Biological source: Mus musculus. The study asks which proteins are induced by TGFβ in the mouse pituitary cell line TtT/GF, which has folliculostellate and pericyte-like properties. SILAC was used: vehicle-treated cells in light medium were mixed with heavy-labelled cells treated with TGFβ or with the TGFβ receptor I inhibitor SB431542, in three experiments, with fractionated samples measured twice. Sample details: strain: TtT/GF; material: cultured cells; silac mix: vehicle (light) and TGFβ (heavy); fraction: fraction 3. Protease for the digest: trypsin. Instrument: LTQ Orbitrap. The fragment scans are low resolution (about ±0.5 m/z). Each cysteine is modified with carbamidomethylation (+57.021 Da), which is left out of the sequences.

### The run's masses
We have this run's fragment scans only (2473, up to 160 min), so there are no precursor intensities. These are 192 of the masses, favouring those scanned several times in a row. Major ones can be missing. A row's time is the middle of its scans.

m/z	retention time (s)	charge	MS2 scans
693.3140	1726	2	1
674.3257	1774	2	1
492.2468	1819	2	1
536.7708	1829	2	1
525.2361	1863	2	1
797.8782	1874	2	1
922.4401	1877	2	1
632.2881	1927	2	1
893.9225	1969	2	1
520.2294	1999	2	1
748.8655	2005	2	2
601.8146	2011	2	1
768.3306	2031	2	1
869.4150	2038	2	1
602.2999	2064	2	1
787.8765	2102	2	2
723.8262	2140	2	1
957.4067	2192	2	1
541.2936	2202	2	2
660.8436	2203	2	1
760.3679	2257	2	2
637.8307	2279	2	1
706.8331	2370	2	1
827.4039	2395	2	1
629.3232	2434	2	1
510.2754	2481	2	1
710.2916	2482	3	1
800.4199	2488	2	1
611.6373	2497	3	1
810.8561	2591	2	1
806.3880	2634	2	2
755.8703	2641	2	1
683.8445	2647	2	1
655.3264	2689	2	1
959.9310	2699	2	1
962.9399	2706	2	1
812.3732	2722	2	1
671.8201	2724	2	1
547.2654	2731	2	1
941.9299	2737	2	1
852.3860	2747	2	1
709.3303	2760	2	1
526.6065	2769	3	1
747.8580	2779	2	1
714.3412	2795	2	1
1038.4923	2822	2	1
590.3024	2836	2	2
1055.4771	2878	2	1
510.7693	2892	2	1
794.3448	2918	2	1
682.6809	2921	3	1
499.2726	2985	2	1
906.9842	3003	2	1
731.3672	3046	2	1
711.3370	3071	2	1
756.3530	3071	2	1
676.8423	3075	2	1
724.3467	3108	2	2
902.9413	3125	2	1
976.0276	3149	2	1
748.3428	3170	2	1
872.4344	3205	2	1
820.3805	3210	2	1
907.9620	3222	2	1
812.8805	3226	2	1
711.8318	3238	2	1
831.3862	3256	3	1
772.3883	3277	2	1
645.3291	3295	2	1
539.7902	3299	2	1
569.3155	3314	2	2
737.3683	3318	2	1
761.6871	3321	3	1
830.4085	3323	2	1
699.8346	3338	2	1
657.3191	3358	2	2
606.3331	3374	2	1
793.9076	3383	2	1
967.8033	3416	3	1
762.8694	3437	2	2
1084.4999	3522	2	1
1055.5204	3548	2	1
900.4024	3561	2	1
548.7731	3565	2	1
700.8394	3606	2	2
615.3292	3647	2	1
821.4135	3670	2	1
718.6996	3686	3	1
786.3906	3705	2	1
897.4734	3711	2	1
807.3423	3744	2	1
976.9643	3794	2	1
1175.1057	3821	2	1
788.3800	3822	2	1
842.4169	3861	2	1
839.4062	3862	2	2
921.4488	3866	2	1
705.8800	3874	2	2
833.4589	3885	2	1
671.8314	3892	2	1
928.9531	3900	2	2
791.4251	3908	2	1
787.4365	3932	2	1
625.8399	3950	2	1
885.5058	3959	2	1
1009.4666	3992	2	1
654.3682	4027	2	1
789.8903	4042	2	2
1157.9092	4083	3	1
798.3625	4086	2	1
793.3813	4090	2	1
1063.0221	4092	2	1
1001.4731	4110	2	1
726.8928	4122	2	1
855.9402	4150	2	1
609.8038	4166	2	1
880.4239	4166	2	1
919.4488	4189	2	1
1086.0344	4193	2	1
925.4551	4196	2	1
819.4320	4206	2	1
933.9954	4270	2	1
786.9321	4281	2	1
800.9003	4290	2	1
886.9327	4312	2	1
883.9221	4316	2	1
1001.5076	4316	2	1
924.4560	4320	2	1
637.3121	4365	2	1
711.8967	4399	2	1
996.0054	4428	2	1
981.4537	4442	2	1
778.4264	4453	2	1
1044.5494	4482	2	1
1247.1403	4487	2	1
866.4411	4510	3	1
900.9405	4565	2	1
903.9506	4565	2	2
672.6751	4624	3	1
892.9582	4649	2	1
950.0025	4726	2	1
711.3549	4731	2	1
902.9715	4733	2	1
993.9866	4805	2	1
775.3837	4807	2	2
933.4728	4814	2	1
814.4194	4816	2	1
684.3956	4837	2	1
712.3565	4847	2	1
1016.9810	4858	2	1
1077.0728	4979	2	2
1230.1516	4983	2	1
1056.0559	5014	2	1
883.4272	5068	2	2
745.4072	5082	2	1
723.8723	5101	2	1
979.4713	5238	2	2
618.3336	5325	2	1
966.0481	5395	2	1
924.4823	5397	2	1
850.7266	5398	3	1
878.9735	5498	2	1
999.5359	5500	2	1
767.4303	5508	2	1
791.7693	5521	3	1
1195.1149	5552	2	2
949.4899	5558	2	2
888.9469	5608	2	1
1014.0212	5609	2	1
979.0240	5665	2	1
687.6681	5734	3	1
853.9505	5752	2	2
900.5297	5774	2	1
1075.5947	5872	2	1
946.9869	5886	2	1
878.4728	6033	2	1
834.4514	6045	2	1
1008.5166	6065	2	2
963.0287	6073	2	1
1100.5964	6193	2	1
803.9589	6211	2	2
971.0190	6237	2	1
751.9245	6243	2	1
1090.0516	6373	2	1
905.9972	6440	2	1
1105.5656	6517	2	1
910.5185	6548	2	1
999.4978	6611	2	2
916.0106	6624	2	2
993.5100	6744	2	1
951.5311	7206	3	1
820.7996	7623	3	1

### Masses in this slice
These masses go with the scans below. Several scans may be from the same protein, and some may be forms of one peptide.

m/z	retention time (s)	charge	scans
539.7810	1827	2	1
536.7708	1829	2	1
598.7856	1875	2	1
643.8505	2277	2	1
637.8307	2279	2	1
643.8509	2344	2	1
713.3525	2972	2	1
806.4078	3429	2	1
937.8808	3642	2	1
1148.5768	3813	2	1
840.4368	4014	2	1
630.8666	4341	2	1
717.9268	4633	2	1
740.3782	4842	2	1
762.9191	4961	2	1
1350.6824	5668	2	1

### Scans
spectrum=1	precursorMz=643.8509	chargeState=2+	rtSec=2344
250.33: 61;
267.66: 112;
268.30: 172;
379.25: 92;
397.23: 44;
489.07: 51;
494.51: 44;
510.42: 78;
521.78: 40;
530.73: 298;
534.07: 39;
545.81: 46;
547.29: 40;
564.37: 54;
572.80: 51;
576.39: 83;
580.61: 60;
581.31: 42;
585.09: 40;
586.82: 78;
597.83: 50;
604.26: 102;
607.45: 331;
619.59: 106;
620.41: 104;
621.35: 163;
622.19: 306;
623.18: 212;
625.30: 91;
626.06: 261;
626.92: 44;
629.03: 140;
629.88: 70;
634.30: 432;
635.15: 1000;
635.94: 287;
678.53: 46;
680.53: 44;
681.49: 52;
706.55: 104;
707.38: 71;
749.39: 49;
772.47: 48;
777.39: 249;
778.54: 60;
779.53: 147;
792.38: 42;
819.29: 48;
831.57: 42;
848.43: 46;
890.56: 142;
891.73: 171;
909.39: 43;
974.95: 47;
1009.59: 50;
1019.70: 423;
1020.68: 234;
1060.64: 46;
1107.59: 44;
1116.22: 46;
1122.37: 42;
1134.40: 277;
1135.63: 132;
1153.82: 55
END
Possible identities:
#1 R(+6)DTVEVALEDK(+6): 0.99
Protein: Filamin-C (Flnc, Q8VHX6)
Identified fragments:
635.15: parent-H2O++
1019.70: b9
607.45: b5
777.39: b7
1020.68: b9 iso1
268.30: y2
890.56: b8
706.55: b6
379.25: b3
510.42: y4
778.54: b7 iso1
564.37: y5-NH3
1009.59: y9
678.53: a6
397.23: y3
1107.59: y10-NH3
680.53: y6
581.31: y5

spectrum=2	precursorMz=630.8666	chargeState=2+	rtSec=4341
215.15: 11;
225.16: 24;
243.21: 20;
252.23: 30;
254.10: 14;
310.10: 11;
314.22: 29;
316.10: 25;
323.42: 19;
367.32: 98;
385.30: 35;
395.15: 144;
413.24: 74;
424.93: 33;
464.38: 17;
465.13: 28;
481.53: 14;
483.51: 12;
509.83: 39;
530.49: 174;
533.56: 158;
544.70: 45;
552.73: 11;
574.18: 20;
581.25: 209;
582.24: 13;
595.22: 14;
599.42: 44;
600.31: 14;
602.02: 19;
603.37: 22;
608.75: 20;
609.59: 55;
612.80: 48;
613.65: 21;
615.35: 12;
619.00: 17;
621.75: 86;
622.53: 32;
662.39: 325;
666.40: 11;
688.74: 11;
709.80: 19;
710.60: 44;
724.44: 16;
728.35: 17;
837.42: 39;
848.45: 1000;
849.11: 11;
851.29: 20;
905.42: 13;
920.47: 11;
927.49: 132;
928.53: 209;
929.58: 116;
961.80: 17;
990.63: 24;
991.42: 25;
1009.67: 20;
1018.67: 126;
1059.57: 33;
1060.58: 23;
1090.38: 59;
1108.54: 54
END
Possible identities:
#1 ELGIWEPLAVK(+6): 0.99
Protein: T-complex protein 1 subunit gamma (Cct3, P80318)
Identified fragments:
848.45: y7
662.39: y6
581.25: b5-H2O
533.56: y5
395.15: b4-H2O
1018.67: y9
621.75: parent-H2O++
413.24: b4
1108.54: b10
599.42: b5
509.83: y9++
385.30: a4
424.93: y7++
252.23: y2
991.42: b9-H2O
225.16: b2-H2O
243.21: b2
1009.67: b9
600.31: b5 iso1
582.24: b5-H2O iso1

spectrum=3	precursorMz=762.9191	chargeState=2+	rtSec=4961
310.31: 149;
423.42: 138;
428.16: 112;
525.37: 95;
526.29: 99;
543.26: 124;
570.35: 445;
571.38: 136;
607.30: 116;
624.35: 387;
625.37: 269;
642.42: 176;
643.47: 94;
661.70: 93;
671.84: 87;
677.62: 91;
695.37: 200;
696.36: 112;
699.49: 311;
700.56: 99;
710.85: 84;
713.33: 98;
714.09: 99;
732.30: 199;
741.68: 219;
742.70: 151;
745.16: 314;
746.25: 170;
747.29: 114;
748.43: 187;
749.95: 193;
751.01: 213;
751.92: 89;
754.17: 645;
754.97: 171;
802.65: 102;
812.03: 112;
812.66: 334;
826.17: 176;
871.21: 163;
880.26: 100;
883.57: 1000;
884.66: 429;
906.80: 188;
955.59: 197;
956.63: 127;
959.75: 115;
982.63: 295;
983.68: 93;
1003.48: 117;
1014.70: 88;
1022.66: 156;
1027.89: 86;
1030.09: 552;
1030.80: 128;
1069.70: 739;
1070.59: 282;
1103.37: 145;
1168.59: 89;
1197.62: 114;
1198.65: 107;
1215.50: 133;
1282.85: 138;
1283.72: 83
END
Possible identities:
#1 LENVSVALEFLER(+6): 0.99
Protein: Filamin-C (Flnc, Q8VHX6)
Identified fragments:
883.57: y7
1069.70: y9
754.17: parent-H2O++
570.35: y4
884.66: y7 iso1
624.35: b6-H2O
812.66: y6
699.49: y5
982.63: y8
1070.59: y9 iso1
695.37: b7-H2O
955.59: b9
642.42: b6
310.31: y2
423.42: y3
1282.85: y11
571.38: y4 iso1
956.63: b9 iso1
543.26: b5
696.36: b7-H2O iso1
700.56: y5 iso1
526.29: b5-NH3
713.33: b7
525.37: b5-H2O
643.47: b6 iso1
983.68: y8 iso1
1168.59: y10
1283.72: y11 iso1

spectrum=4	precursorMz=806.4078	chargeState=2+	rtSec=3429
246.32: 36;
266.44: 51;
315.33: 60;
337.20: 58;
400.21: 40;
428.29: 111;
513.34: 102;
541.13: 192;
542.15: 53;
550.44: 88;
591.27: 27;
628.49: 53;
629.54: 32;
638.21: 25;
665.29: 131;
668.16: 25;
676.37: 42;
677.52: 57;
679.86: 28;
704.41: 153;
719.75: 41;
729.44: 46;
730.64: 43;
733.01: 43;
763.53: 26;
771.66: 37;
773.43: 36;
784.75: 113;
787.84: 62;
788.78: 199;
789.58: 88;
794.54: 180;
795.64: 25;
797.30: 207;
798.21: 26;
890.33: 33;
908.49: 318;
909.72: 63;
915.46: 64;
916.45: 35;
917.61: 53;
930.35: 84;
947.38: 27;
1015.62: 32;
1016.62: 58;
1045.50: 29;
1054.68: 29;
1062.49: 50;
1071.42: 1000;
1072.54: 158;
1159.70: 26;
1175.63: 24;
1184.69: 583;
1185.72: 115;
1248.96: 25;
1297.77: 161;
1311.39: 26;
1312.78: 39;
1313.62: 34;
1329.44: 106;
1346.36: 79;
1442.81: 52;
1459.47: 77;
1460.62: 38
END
Possible identities:
#1 GPCIIYNEDNGIIK(+6): 0.99
Protein: Large ribosomal subunit protein uL4 (Rpl4, Q9D8E6)
Identified fragments:
1071.42: y9
1184.69: y10
908.49: y8
797.30: parent-H2O++
541.13: b5
794.54: y7
1297.77: y11
1072.54: y9 iso1
704.41: b6
665.29: y6
1185.72: y10 iso1
428.29: b4
1329.44: b12-NH3
513.34: a5
550.44: y5
930.35: b8-NH3
315.33: b3
542.15: b5 iso1
1442.81: b13-NH3
266.44: y2
1062.49: b9
729.44: y12++
676.37: a6
400.21: a4
1045.50: b9-NH3
1054.68: y9-NH3
947.38: b8
795.64: y7 iso1

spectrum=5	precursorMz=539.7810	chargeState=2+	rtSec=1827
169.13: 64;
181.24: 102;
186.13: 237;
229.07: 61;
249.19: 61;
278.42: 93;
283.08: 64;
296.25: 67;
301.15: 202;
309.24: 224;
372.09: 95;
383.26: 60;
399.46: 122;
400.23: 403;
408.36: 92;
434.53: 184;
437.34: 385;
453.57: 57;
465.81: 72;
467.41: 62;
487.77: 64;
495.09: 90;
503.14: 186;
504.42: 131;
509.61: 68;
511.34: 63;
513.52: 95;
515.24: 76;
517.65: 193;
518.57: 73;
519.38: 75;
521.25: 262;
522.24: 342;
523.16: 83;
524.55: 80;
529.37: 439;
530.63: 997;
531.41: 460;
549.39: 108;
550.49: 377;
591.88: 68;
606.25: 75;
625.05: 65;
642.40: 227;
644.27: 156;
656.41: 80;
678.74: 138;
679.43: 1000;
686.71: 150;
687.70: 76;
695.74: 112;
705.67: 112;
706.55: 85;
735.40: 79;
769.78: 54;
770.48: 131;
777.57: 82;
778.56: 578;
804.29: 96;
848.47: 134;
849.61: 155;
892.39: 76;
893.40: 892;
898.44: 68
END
Possible identities:
#1 NADVELQQR(+6): 0.99
Protein: AP-2 complex subunit alpha-2 (Ap2a2, P17427) (or a close relative)
Identified fragments:
679.43: y5
530.63: parent-H2O++
893.40: y7
778.56: y6
529.37: b5
400.23: b4
437.34: y3
550.49: y4
186.13: b2
642.40: b6
309.24: y2
301.15: b3
770.48: b7
181.24: y1
898.44: b8
169.13: b2-NH3
283.08: b3-H2O
511.34: b5-H2O
383.26: b4-NH3

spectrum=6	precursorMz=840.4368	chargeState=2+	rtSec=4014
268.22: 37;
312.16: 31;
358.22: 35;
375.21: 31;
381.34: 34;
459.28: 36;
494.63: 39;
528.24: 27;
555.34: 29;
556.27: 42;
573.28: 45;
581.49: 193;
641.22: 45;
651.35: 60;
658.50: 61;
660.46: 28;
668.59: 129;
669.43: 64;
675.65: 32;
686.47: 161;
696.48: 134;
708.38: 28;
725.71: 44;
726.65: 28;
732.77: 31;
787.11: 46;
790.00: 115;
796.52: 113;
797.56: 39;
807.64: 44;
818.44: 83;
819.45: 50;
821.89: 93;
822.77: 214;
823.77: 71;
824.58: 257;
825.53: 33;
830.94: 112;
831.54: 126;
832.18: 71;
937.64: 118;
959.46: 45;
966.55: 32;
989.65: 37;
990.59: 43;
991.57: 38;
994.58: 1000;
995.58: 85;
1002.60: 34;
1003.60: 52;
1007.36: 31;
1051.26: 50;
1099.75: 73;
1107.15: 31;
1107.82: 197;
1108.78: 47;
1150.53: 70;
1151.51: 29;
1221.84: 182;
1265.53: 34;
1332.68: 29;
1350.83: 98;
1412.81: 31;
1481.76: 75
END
Possible identities:
#1 TPMENIGLQDSLLSR(+6): 0.99
Protein: DNA replication licensing factor MCM3 (Mcm3, P25206)
Identified fragments:
994.58: y9
824.58: y7
1107.82: y10
581.49: y5
1221.84: y11
686.47: b6
696.48: y6
831.54: parent-H2O++
937.64: y8
790.00: y14++
1350.83: y12
995.58: y9 iso1
1099.75: b10
658.50: a6
1108.78: y10 iso1
573.28: b5
807.64: y7-NH3
556.27: b5-NH3
268.22: y2
459.28: b4
381.34: y3
825.53: y7 iso1
966.55: b9-H2O
312.16: b3-H2O
1412.81: b13
555.34: b5-H2O

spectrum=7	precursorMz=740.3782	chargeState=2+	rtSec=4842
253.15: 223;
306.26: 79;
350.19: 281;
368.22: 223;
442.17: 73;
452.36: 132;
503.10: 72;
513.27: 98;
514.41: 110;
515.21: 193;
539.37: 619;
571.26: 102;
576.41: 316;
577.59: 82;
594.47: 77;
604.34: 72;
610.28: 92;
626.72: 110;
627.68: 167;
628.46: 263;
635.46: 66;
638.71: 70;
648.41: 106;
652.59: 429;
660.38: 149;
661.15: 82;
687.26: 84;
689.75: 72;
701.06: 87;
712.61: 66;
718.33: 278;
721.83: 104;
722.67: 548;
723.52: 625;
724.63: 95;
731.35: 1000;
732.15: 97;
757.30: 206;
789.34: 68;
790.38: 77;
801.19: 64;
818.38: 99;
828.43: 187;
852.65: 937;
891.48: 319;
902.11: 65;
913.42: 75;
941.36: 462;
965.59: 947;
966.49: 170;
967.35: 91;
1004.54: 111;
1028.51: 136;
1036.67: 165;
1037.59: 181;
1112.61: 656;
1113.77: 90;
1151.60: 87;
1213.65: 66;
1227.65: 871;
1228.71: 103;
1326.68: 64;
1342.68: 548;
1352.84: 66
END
Possible identities:
#1 HDDFLEAISSALR(+6): 0.99
Protein: HEAT repeat-containing protein 3 (Heatr3, Q8BQM4)
Identified fragments:
731.35: parent-H2O++
965.59: y9
852.65: y8
1227.65: y11
1112.61: y10
723.52: y7
539.37: y5
1342.68: y12
941.36: b8
652.59: y6
350.19: b3-H2O
628.46: b5
368.22: b3
253.15: b2
757.30: b6
515.21: b4
828.43: b7
966.49: y9 iso1
1028.51: b9
452.36: y4
1228.71: y11 iso1
724.63: y7 iso1
610.28: b5-H2O
1113.77: y10 iso1
913.42: a8
635.46: y6-NH3

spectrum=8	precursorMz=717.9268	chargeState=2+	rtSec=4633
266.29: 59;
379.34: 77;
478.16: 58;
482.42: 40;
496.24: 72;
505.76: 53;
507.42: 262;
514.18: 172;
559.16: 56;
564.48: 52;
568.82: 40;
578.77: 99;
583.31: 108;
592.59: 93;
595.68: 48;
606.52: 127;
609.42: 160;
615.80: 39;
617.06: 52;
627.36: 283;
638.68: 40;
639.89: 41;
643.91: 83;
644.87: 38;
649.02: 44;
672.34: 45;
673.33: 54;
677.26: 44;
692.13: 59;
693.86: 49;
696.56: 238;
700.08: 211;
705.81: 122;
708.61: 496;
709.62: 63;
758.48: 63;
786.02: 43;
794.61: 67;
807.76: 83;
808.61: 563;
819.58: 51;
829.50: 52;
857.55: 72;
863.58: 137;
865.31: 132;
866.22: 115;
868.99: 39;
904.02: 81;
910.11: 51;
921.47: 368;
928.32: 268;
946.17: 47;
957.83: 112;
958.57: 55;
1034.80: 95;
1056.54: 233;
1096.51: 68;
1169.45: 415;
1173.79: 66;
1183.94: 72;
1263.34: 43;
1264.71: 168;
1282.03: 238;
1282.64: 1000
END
Possible identities:
#1 GTIEILSDVQLIK(+6): 0.99
Protein: Large ribosomal subunit protein uL10 (Rplp0, P14869)
Identified fragments:
1282.64: b12
808.61: y7
708.61: parent-H2O++
1169.45: b11
921.47: y8
627.36: b6
928.32: b9
507.42: y4
696.56: b7-H2O
1056.54: b10
514.18: b5
1264.71: b12-H2O
609.42: b6-H2O
606.52: y5
1034.80: y9
379.34: y3
496.24: b5-H2O
266.29: y2
829.50: b8

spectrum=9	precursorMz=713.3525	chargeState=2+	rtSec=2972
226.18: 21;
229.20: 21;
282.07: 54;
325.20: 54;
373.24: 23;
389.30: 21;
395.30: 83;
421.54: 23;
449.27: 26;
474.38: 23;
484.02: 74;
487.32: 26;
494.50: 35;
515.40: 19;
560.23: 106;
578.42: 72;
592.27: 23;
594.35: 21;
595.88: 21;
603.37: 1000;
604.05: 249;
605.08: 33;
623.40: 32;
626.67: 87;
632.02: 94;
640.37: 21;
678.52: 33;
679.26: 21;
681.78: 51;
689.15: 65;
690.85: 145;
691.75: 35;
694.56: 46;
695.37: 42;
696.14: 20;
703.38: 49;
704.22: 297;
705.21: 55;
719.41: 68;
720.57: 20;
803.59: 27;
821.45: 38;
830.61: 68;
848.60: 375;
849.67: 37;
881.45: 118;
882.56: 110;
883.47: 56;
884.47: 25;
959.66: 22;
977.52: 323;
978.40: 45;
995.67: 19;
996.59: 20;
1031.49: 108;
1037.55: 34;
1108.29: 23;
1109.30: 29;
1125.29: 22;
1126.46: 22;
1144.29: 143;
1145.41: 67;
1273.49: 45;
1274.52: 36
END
Possible identities:
#1 YGPMEEPQVIEK(+6): 0.99
Protein: Phospholipid hydroperoxide glutathione peroxidase GPX4 (Gpx4, O70325)
Identified fragments:
603.37: y10++
848.60: y7
977.52: y8
704.22: parent-H2O++
1144.29: b10
1031.49: b9
560.23: b5-H2O
632.02: y11++
395.30: y3
578.42: b5
830.61: y7-H2O
719.41: y6
1145.41: b10 iso1
689.15: b6-H2O
282.07: y2
978.40: y8 iso1
1273.49: b11
849.67: y7 iso1
1274.52: b11 iso1
494.50: y4
449.27: b4
959.66: y8-H2O
679.26: a6
720.57: y6 iso1

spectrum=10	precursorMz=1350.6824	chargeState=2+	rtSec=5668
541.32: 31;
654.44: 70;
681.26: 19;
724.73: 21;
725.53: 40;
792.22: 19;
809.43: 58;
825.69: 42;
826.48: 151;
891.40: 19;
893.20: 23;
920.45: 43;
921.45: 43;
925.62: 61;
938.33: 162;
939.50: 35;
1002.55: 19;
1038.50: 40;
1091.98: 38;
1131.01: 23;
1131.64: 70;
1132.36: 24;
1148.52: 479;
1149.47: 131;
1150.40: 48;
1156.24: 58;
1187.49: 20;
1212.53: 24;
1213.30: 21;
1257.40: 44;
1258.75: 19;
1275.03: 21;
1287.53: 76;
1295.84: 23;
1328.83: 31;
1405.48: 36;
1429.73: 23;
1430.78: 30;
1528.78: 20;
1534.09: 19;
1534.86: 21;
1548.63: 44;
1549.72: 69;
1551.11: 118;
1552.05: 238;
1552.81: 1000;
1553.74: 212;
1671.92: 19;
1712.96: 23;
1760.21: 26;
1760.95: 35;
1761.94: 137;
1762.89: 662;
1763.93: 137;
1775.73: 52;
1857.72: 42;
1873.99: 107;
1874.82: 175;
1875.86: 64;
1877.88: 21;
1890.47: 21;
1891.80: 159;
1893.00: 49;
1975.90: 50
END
Possible identities:
#1 YLLQYQEPIPCEQLVTALCDIK(+6): 0.99
Protein: Proteasome subunit alpha type-4 (Psma4, Q9R1P0)
Identified fragments:
1552.81: y13
1762.89: y15
1148.52: b9
1553.74: y13 iso1
1874.82: b15
938.33: b7
1891.80: y16
826.48: y7
1763.93: y15 iso1
1149.47: b9 iso1
1873.99: y16-H2O
654.44: y5
1131.64: b9-NH3
1875.86: b15 iso1
925.62: y8
1156.24: y19++
1775.73: b14
1975.90: b16
920.45: b7-H2O
1857.72: b15-NH3
725.53: y6
1038.50: y9
1091.98: y18++
1405.48: b11
939.50: b7 iso1
541.32: y4
1212.53: y20++
1295.84: y11
792.22: b6-NH3
681.26: b5

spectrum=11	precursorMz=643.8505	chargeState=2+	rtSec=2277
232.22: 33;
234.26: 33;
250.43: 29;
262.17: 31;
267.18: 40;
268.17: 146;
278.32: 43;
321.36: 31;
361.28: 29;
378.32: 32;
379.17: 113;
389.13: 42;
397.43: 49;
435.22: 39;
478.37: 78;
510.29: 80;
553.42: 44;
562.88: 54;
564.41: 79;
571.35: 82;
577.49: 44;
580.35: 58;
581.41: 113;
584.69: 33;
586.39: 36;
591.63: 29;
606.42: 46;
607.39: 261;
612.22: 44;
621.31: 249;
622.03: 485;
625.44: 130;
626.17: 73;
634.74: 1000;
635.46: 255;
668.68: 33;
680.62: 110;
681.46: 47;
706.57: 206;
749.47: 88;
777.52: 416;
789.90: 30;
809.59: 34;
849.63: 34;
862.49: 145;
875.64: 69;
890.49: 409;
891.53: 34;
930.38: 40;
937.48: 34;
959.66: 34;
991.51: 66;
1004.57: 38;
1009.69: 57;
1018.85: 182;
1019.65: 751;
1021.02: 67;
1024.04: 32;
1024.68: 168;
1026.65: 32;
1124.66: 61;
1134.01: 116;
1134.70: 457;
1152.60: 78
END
Same precursor as scan 1. Recurring here: scan 1's b8, b9, y2, y3, y4, y5, y6 and y9.
Possible identities:
#1 R(+6)DTVEVALEDK(+6): 0.99
Protein: Filamin-C (Flnc, Q8VHX6)
Identified fragments:
634.74: parent-H2O++
1019.65: b9
1134.70: b10
777.52: b7
890.49: b8
607.39: b5
706.57: b6
268.17: y2
581.41: y5
379.17: b3
680.62: y6
749.47: a7
510.29: y4
564.41: y5-NH3
478.37: b4
1124.66: y10
1009.69: y9
562.88: y10++
397.43: y3
681.46: y6 iso1
278.32: b2
809.59: y7
361.28: b3-H2O

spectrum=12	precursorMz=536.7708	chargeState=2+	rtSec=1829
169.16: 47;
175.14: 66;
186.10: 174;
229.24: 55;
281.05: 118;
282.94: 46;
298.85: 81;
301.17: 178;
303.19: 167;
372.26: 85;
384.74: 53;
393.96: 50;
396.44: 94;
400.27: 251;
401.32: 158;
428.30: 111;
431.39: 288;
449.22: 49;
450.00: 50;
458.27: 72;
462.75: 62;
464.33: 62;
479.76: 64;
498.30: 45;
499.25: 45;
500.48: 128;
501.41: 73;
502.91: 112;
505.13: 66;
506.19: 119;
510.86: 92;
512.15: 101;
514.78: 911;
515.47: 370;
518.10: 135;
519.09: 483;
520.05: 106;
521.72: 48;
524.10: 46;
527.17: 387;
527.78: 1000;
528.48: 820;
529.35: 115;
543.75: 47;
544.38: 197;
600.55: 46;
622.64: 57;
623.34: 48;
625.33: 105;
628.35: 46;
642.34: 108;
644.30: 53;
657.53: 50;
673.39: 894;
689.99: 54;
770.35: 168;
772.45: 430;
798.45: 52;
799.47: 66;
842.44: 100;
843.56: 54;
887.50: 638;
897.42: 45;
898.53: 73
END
Against scan 5, this peptide measures about 6.02 Da lighter. Recurring here: that scan's b2, b3, b4, b6, b7 and b8. Shifted by that mass: that scan's y1 to 175.14, y2 to 303.19, y3 to 431.39, y4 to 544.38, y5 to 673.39.
Possible identities:
#1 NADVELQQR: 0.99
Protein: AP-2 complex subunit alpha-2 (Ap2a2, P17427) (or a close relative)
Identified fragments:
527.78: parent-H2O++
673.39: y5
887.50: y7
772.45: y6
431.39: y3
400.27: b4
544.38: y4
301.17: b3
186.10: b2
770.35: b7
303.19: y2
642.34: b6
625.33: b6-NH3
512.15: b5-NH3
372.26: a4
898.53: b8
175.14: y1
479.76: y8++
169.16: b2-NH3

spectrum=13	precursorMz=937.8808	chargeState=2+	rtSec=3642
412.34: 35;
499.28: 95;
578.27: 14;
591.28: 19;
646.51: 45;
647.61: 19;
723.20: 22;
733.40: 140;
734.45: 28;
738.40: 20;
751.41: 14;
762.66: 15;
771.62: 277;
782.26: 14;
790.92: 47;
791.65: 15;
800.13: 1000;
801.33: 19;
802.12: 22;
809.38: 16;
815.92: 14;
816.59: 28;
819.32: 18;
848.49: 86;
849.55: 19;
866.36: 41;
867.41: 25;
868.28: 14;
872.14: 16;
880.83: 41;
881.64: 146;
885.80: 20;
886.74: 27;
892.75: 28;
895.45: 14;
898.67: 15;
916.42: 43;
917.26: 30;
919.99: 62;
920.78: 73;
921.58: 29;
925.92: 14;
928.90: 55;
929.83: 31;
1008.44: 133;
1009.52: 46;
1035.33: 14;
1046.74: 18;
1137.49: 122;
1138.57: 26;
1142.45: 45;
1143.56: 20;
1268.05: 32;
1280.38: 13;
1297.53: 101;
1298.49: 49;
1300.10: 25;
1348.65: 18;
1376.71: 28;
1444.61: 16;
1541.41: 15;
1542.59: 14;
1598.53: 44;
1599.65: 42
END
Possible identities:
#1 IYGPFCECDSFSCAR(+6): 0.99
Protein: Integrin beta-5 (Itgb5, O70309)
Identified fragments:
800.13: y13++
771.62: y12++
881.64: y14++
733.40: y6
1008.44: y8
1137.49: y9
1297.53: y10
499.28: y4
848.49: y7
928.90: parent-H2O++
1298.49: y10 iso1
790.92: y13-H2O++
646.51: y5
1142.45: b9
1598.53: y13
1599.65: y13 iso1
412.34: y3
1376.71: b11
734.45: y6 iso1
1138.57: y9 iso1
867.41: b7
738.40: b6
1143.56: b9 iso1
647.61: y5 iso1
868.28: b7 iso1

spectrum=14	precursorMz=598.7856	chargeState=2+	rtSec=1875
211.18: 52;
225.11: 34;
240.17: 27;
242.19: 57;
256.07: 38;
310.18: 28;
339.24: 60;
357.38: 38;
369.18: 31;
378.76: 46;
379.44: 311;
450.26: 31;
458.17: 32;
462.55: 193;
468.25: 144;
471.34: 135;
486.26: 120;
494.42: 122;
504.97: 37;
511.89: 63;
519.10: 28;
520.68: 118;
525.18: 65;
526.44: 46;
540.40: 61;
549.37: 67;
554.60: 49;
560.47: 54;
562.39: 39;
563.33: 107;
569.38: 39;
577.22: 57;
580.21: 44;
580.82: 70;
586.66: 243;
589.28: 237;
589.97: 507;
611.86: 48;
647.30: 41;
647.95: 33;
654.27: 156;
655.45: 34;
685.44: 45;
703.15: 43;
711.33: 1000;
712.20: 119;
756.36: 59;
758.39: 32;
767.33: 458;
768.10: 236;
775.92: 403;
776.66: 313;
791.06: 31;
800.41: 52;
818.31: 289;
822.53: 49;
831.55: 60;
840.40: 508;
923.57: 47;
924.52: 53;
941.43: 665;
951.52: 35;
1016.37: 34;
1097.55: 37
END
Possible identities:
#1 VGVTEGCDPTR(+6): 0.99
Protein: Filamin-C (Flnc, Q8VHX6)
Identified fragments:
711.33: y6
941.43: y8
840.40: y7
589.97: parent-H2O++
379.44: y3
818.31: b8
654.27: y5
468.25: b5-H2O
471.34: y8++
494.42: y4
486.26: b5
712.20: y6 iso1
520.68: y9++
549.37: y10++
339.24: b4-H2O
800.41: b8-H2O
1097.55: y10
1016.37: b10
655.45: y5 iso1

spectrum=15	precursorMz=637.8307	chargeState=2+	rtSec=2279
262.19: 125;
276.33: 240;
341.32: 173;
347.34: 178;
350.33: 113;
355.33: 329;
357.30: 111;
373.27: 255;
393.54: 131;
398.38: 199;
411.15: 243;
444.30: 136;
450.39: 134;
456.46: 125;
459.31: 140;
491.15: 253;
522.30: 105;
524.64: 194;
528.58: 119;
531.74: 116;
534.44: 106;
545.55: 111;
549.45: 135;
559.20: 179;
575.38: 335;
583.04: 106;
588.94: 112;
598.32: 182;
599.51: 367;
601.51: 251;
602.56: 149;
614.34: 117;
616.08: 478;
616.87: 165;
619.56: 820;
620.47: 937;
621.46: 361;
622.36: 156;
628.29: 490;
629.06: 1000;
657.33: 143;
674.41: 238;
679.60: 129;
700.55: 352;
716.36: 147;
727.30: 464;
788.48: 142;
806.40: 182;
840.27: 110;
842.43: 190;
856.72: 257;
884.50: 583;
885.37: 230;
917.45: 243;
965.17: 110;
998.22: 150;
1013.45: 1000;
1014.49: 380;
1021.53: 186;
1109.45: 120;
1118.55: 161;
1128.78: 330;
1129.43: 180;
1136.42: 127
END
Possible identities:
#1 RDTVEVALEDK: 0.99
Protein: Filamin-C (Flnc, Q8VHX6)
Identified fragments:
629.06: parent-H2O++
1013.45: b9
884.50: b8
1014.49: b9 iso1
700.55: b6
575.38: y5
1128.78: b10
355.33: b3-H2O
373.27: b3
601.51: b5
674.41: y6
885.37: b8 iso1
1118.55: y10
444.30: a4
262.19: y2

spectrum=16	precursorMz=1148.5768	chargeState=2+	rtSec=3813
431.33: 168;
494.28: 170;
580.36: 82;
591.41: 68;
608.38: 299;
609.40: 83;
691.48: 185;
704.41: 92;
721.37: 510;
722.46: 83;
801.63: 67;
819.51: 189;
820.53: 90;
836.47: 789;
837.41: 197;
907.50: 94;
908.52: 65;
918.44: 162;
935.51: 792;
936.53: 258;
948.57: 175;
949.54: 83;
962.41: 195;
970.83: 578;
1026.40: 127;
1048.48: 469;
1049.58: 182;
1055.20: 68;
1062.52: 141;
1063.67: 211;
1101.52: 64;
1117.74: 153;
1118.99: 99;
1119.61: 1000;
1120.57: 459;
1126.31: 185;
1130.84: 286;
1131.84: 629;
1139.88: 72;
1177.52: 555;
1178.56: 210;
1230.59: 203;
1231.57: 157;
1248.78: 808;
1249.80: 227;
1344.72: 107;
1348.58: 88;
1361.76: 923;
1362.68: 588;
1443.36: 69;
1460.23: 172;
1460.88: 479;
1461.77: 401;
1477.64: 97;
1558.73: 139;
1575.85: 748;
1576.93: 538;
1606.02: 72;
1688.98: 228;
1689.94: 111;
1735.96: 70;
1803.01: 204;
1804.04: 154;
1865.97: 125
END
Possible identities:
#1 GERHKLAQQNPSMQNTEISK: 0.90
Protein: Sex-determining region Y protein (Sry, Q05738)
Identified fragments:
1248.78: y11
1575.85: y14
1576.93: y14 iso1
721.37: b6
1048.48: b9
608.38: b5
1688.98: y15
1249.80: y11 iso1
1803.01: b16-H2O
1230.59: y11-H2O
819.51: y7
691.48: y6
1049.58: b9 iso1
1231.57: y11-H2O iso1
1804.04: b16-H2O iso1
1558.73: y14-NH3
1689.94: y15 iso1
1477.64: b13
704.41: b6-NH3
820.53: y7 iso1
722.46: b6 iso1
609.40: b5 iso1
580.36: a5
1606.02: b14
1139.88: parent-H2O++
591.41: b5-NH3
801.63: y7-H2O

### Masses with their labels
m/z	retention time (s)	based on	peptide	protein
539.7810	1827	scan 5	NADVELQQR(+6)	Ap2a2 (or a close relative)
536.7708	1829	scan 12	NADVELQQR	Ap2a2 (or a close relative)
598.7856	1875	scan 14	VGVTEGCDPTR(+6)	Flnc
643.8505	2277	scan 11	R(+6)DTVEVALEDK(+6)	Flnc
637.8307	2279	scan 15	RDTVEVALEDK	Flnc
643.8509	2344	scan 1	R(+6)DTVEVALEDK(+6)	Flnc
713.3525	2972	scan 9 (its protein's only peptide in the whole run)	YGPMEEPQVIEK(+6)	Gpx4 (rests on one peptide)
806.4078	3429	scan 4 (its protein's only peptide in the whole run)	GPCIIYNEDNGIIK(+6)	Rpl4 (rests on one peptide)
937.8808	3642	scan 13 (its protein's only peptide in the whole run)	IYGPFCECDSFSCAR(+6)	Itgb5 (rests on one peptide)
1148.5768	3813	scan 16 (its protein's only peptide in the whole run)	GERHKLAQQNPSMQNTEISK	Sry (rests on one peptide)
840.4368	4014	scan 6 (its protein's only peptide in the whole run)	TPMENIGLQDSLLSR(+6)	Mcm3 (rests on one peptide)
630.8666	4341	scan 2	ELGIWEPLAVK(+6)	Cct3
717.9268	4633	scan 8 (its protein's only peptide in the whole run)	GTIEILSDVQLIK(+6)	Rplp0 (rests on one peptide)
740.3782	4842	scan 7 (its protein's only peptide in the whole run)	HDDFLEAISSALR(+6)	Heatr3 (rests on one peptide)
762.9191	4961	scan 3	LENVSVALEFLER(+6)	Flnc
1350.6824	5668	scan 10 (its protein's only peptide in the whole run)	YLLQYQEPIPCEQLVTALCDIK(+6)	Psma4 (rests on one peptide)

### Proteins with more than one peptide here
- Scans 1, 3, 11, 14 and 15: 3 peptides of Filamin-C (Flnc, Q8VHX6). These scans cover residues 98-110, 422-432 and 1343-1353 of its 2726 residues.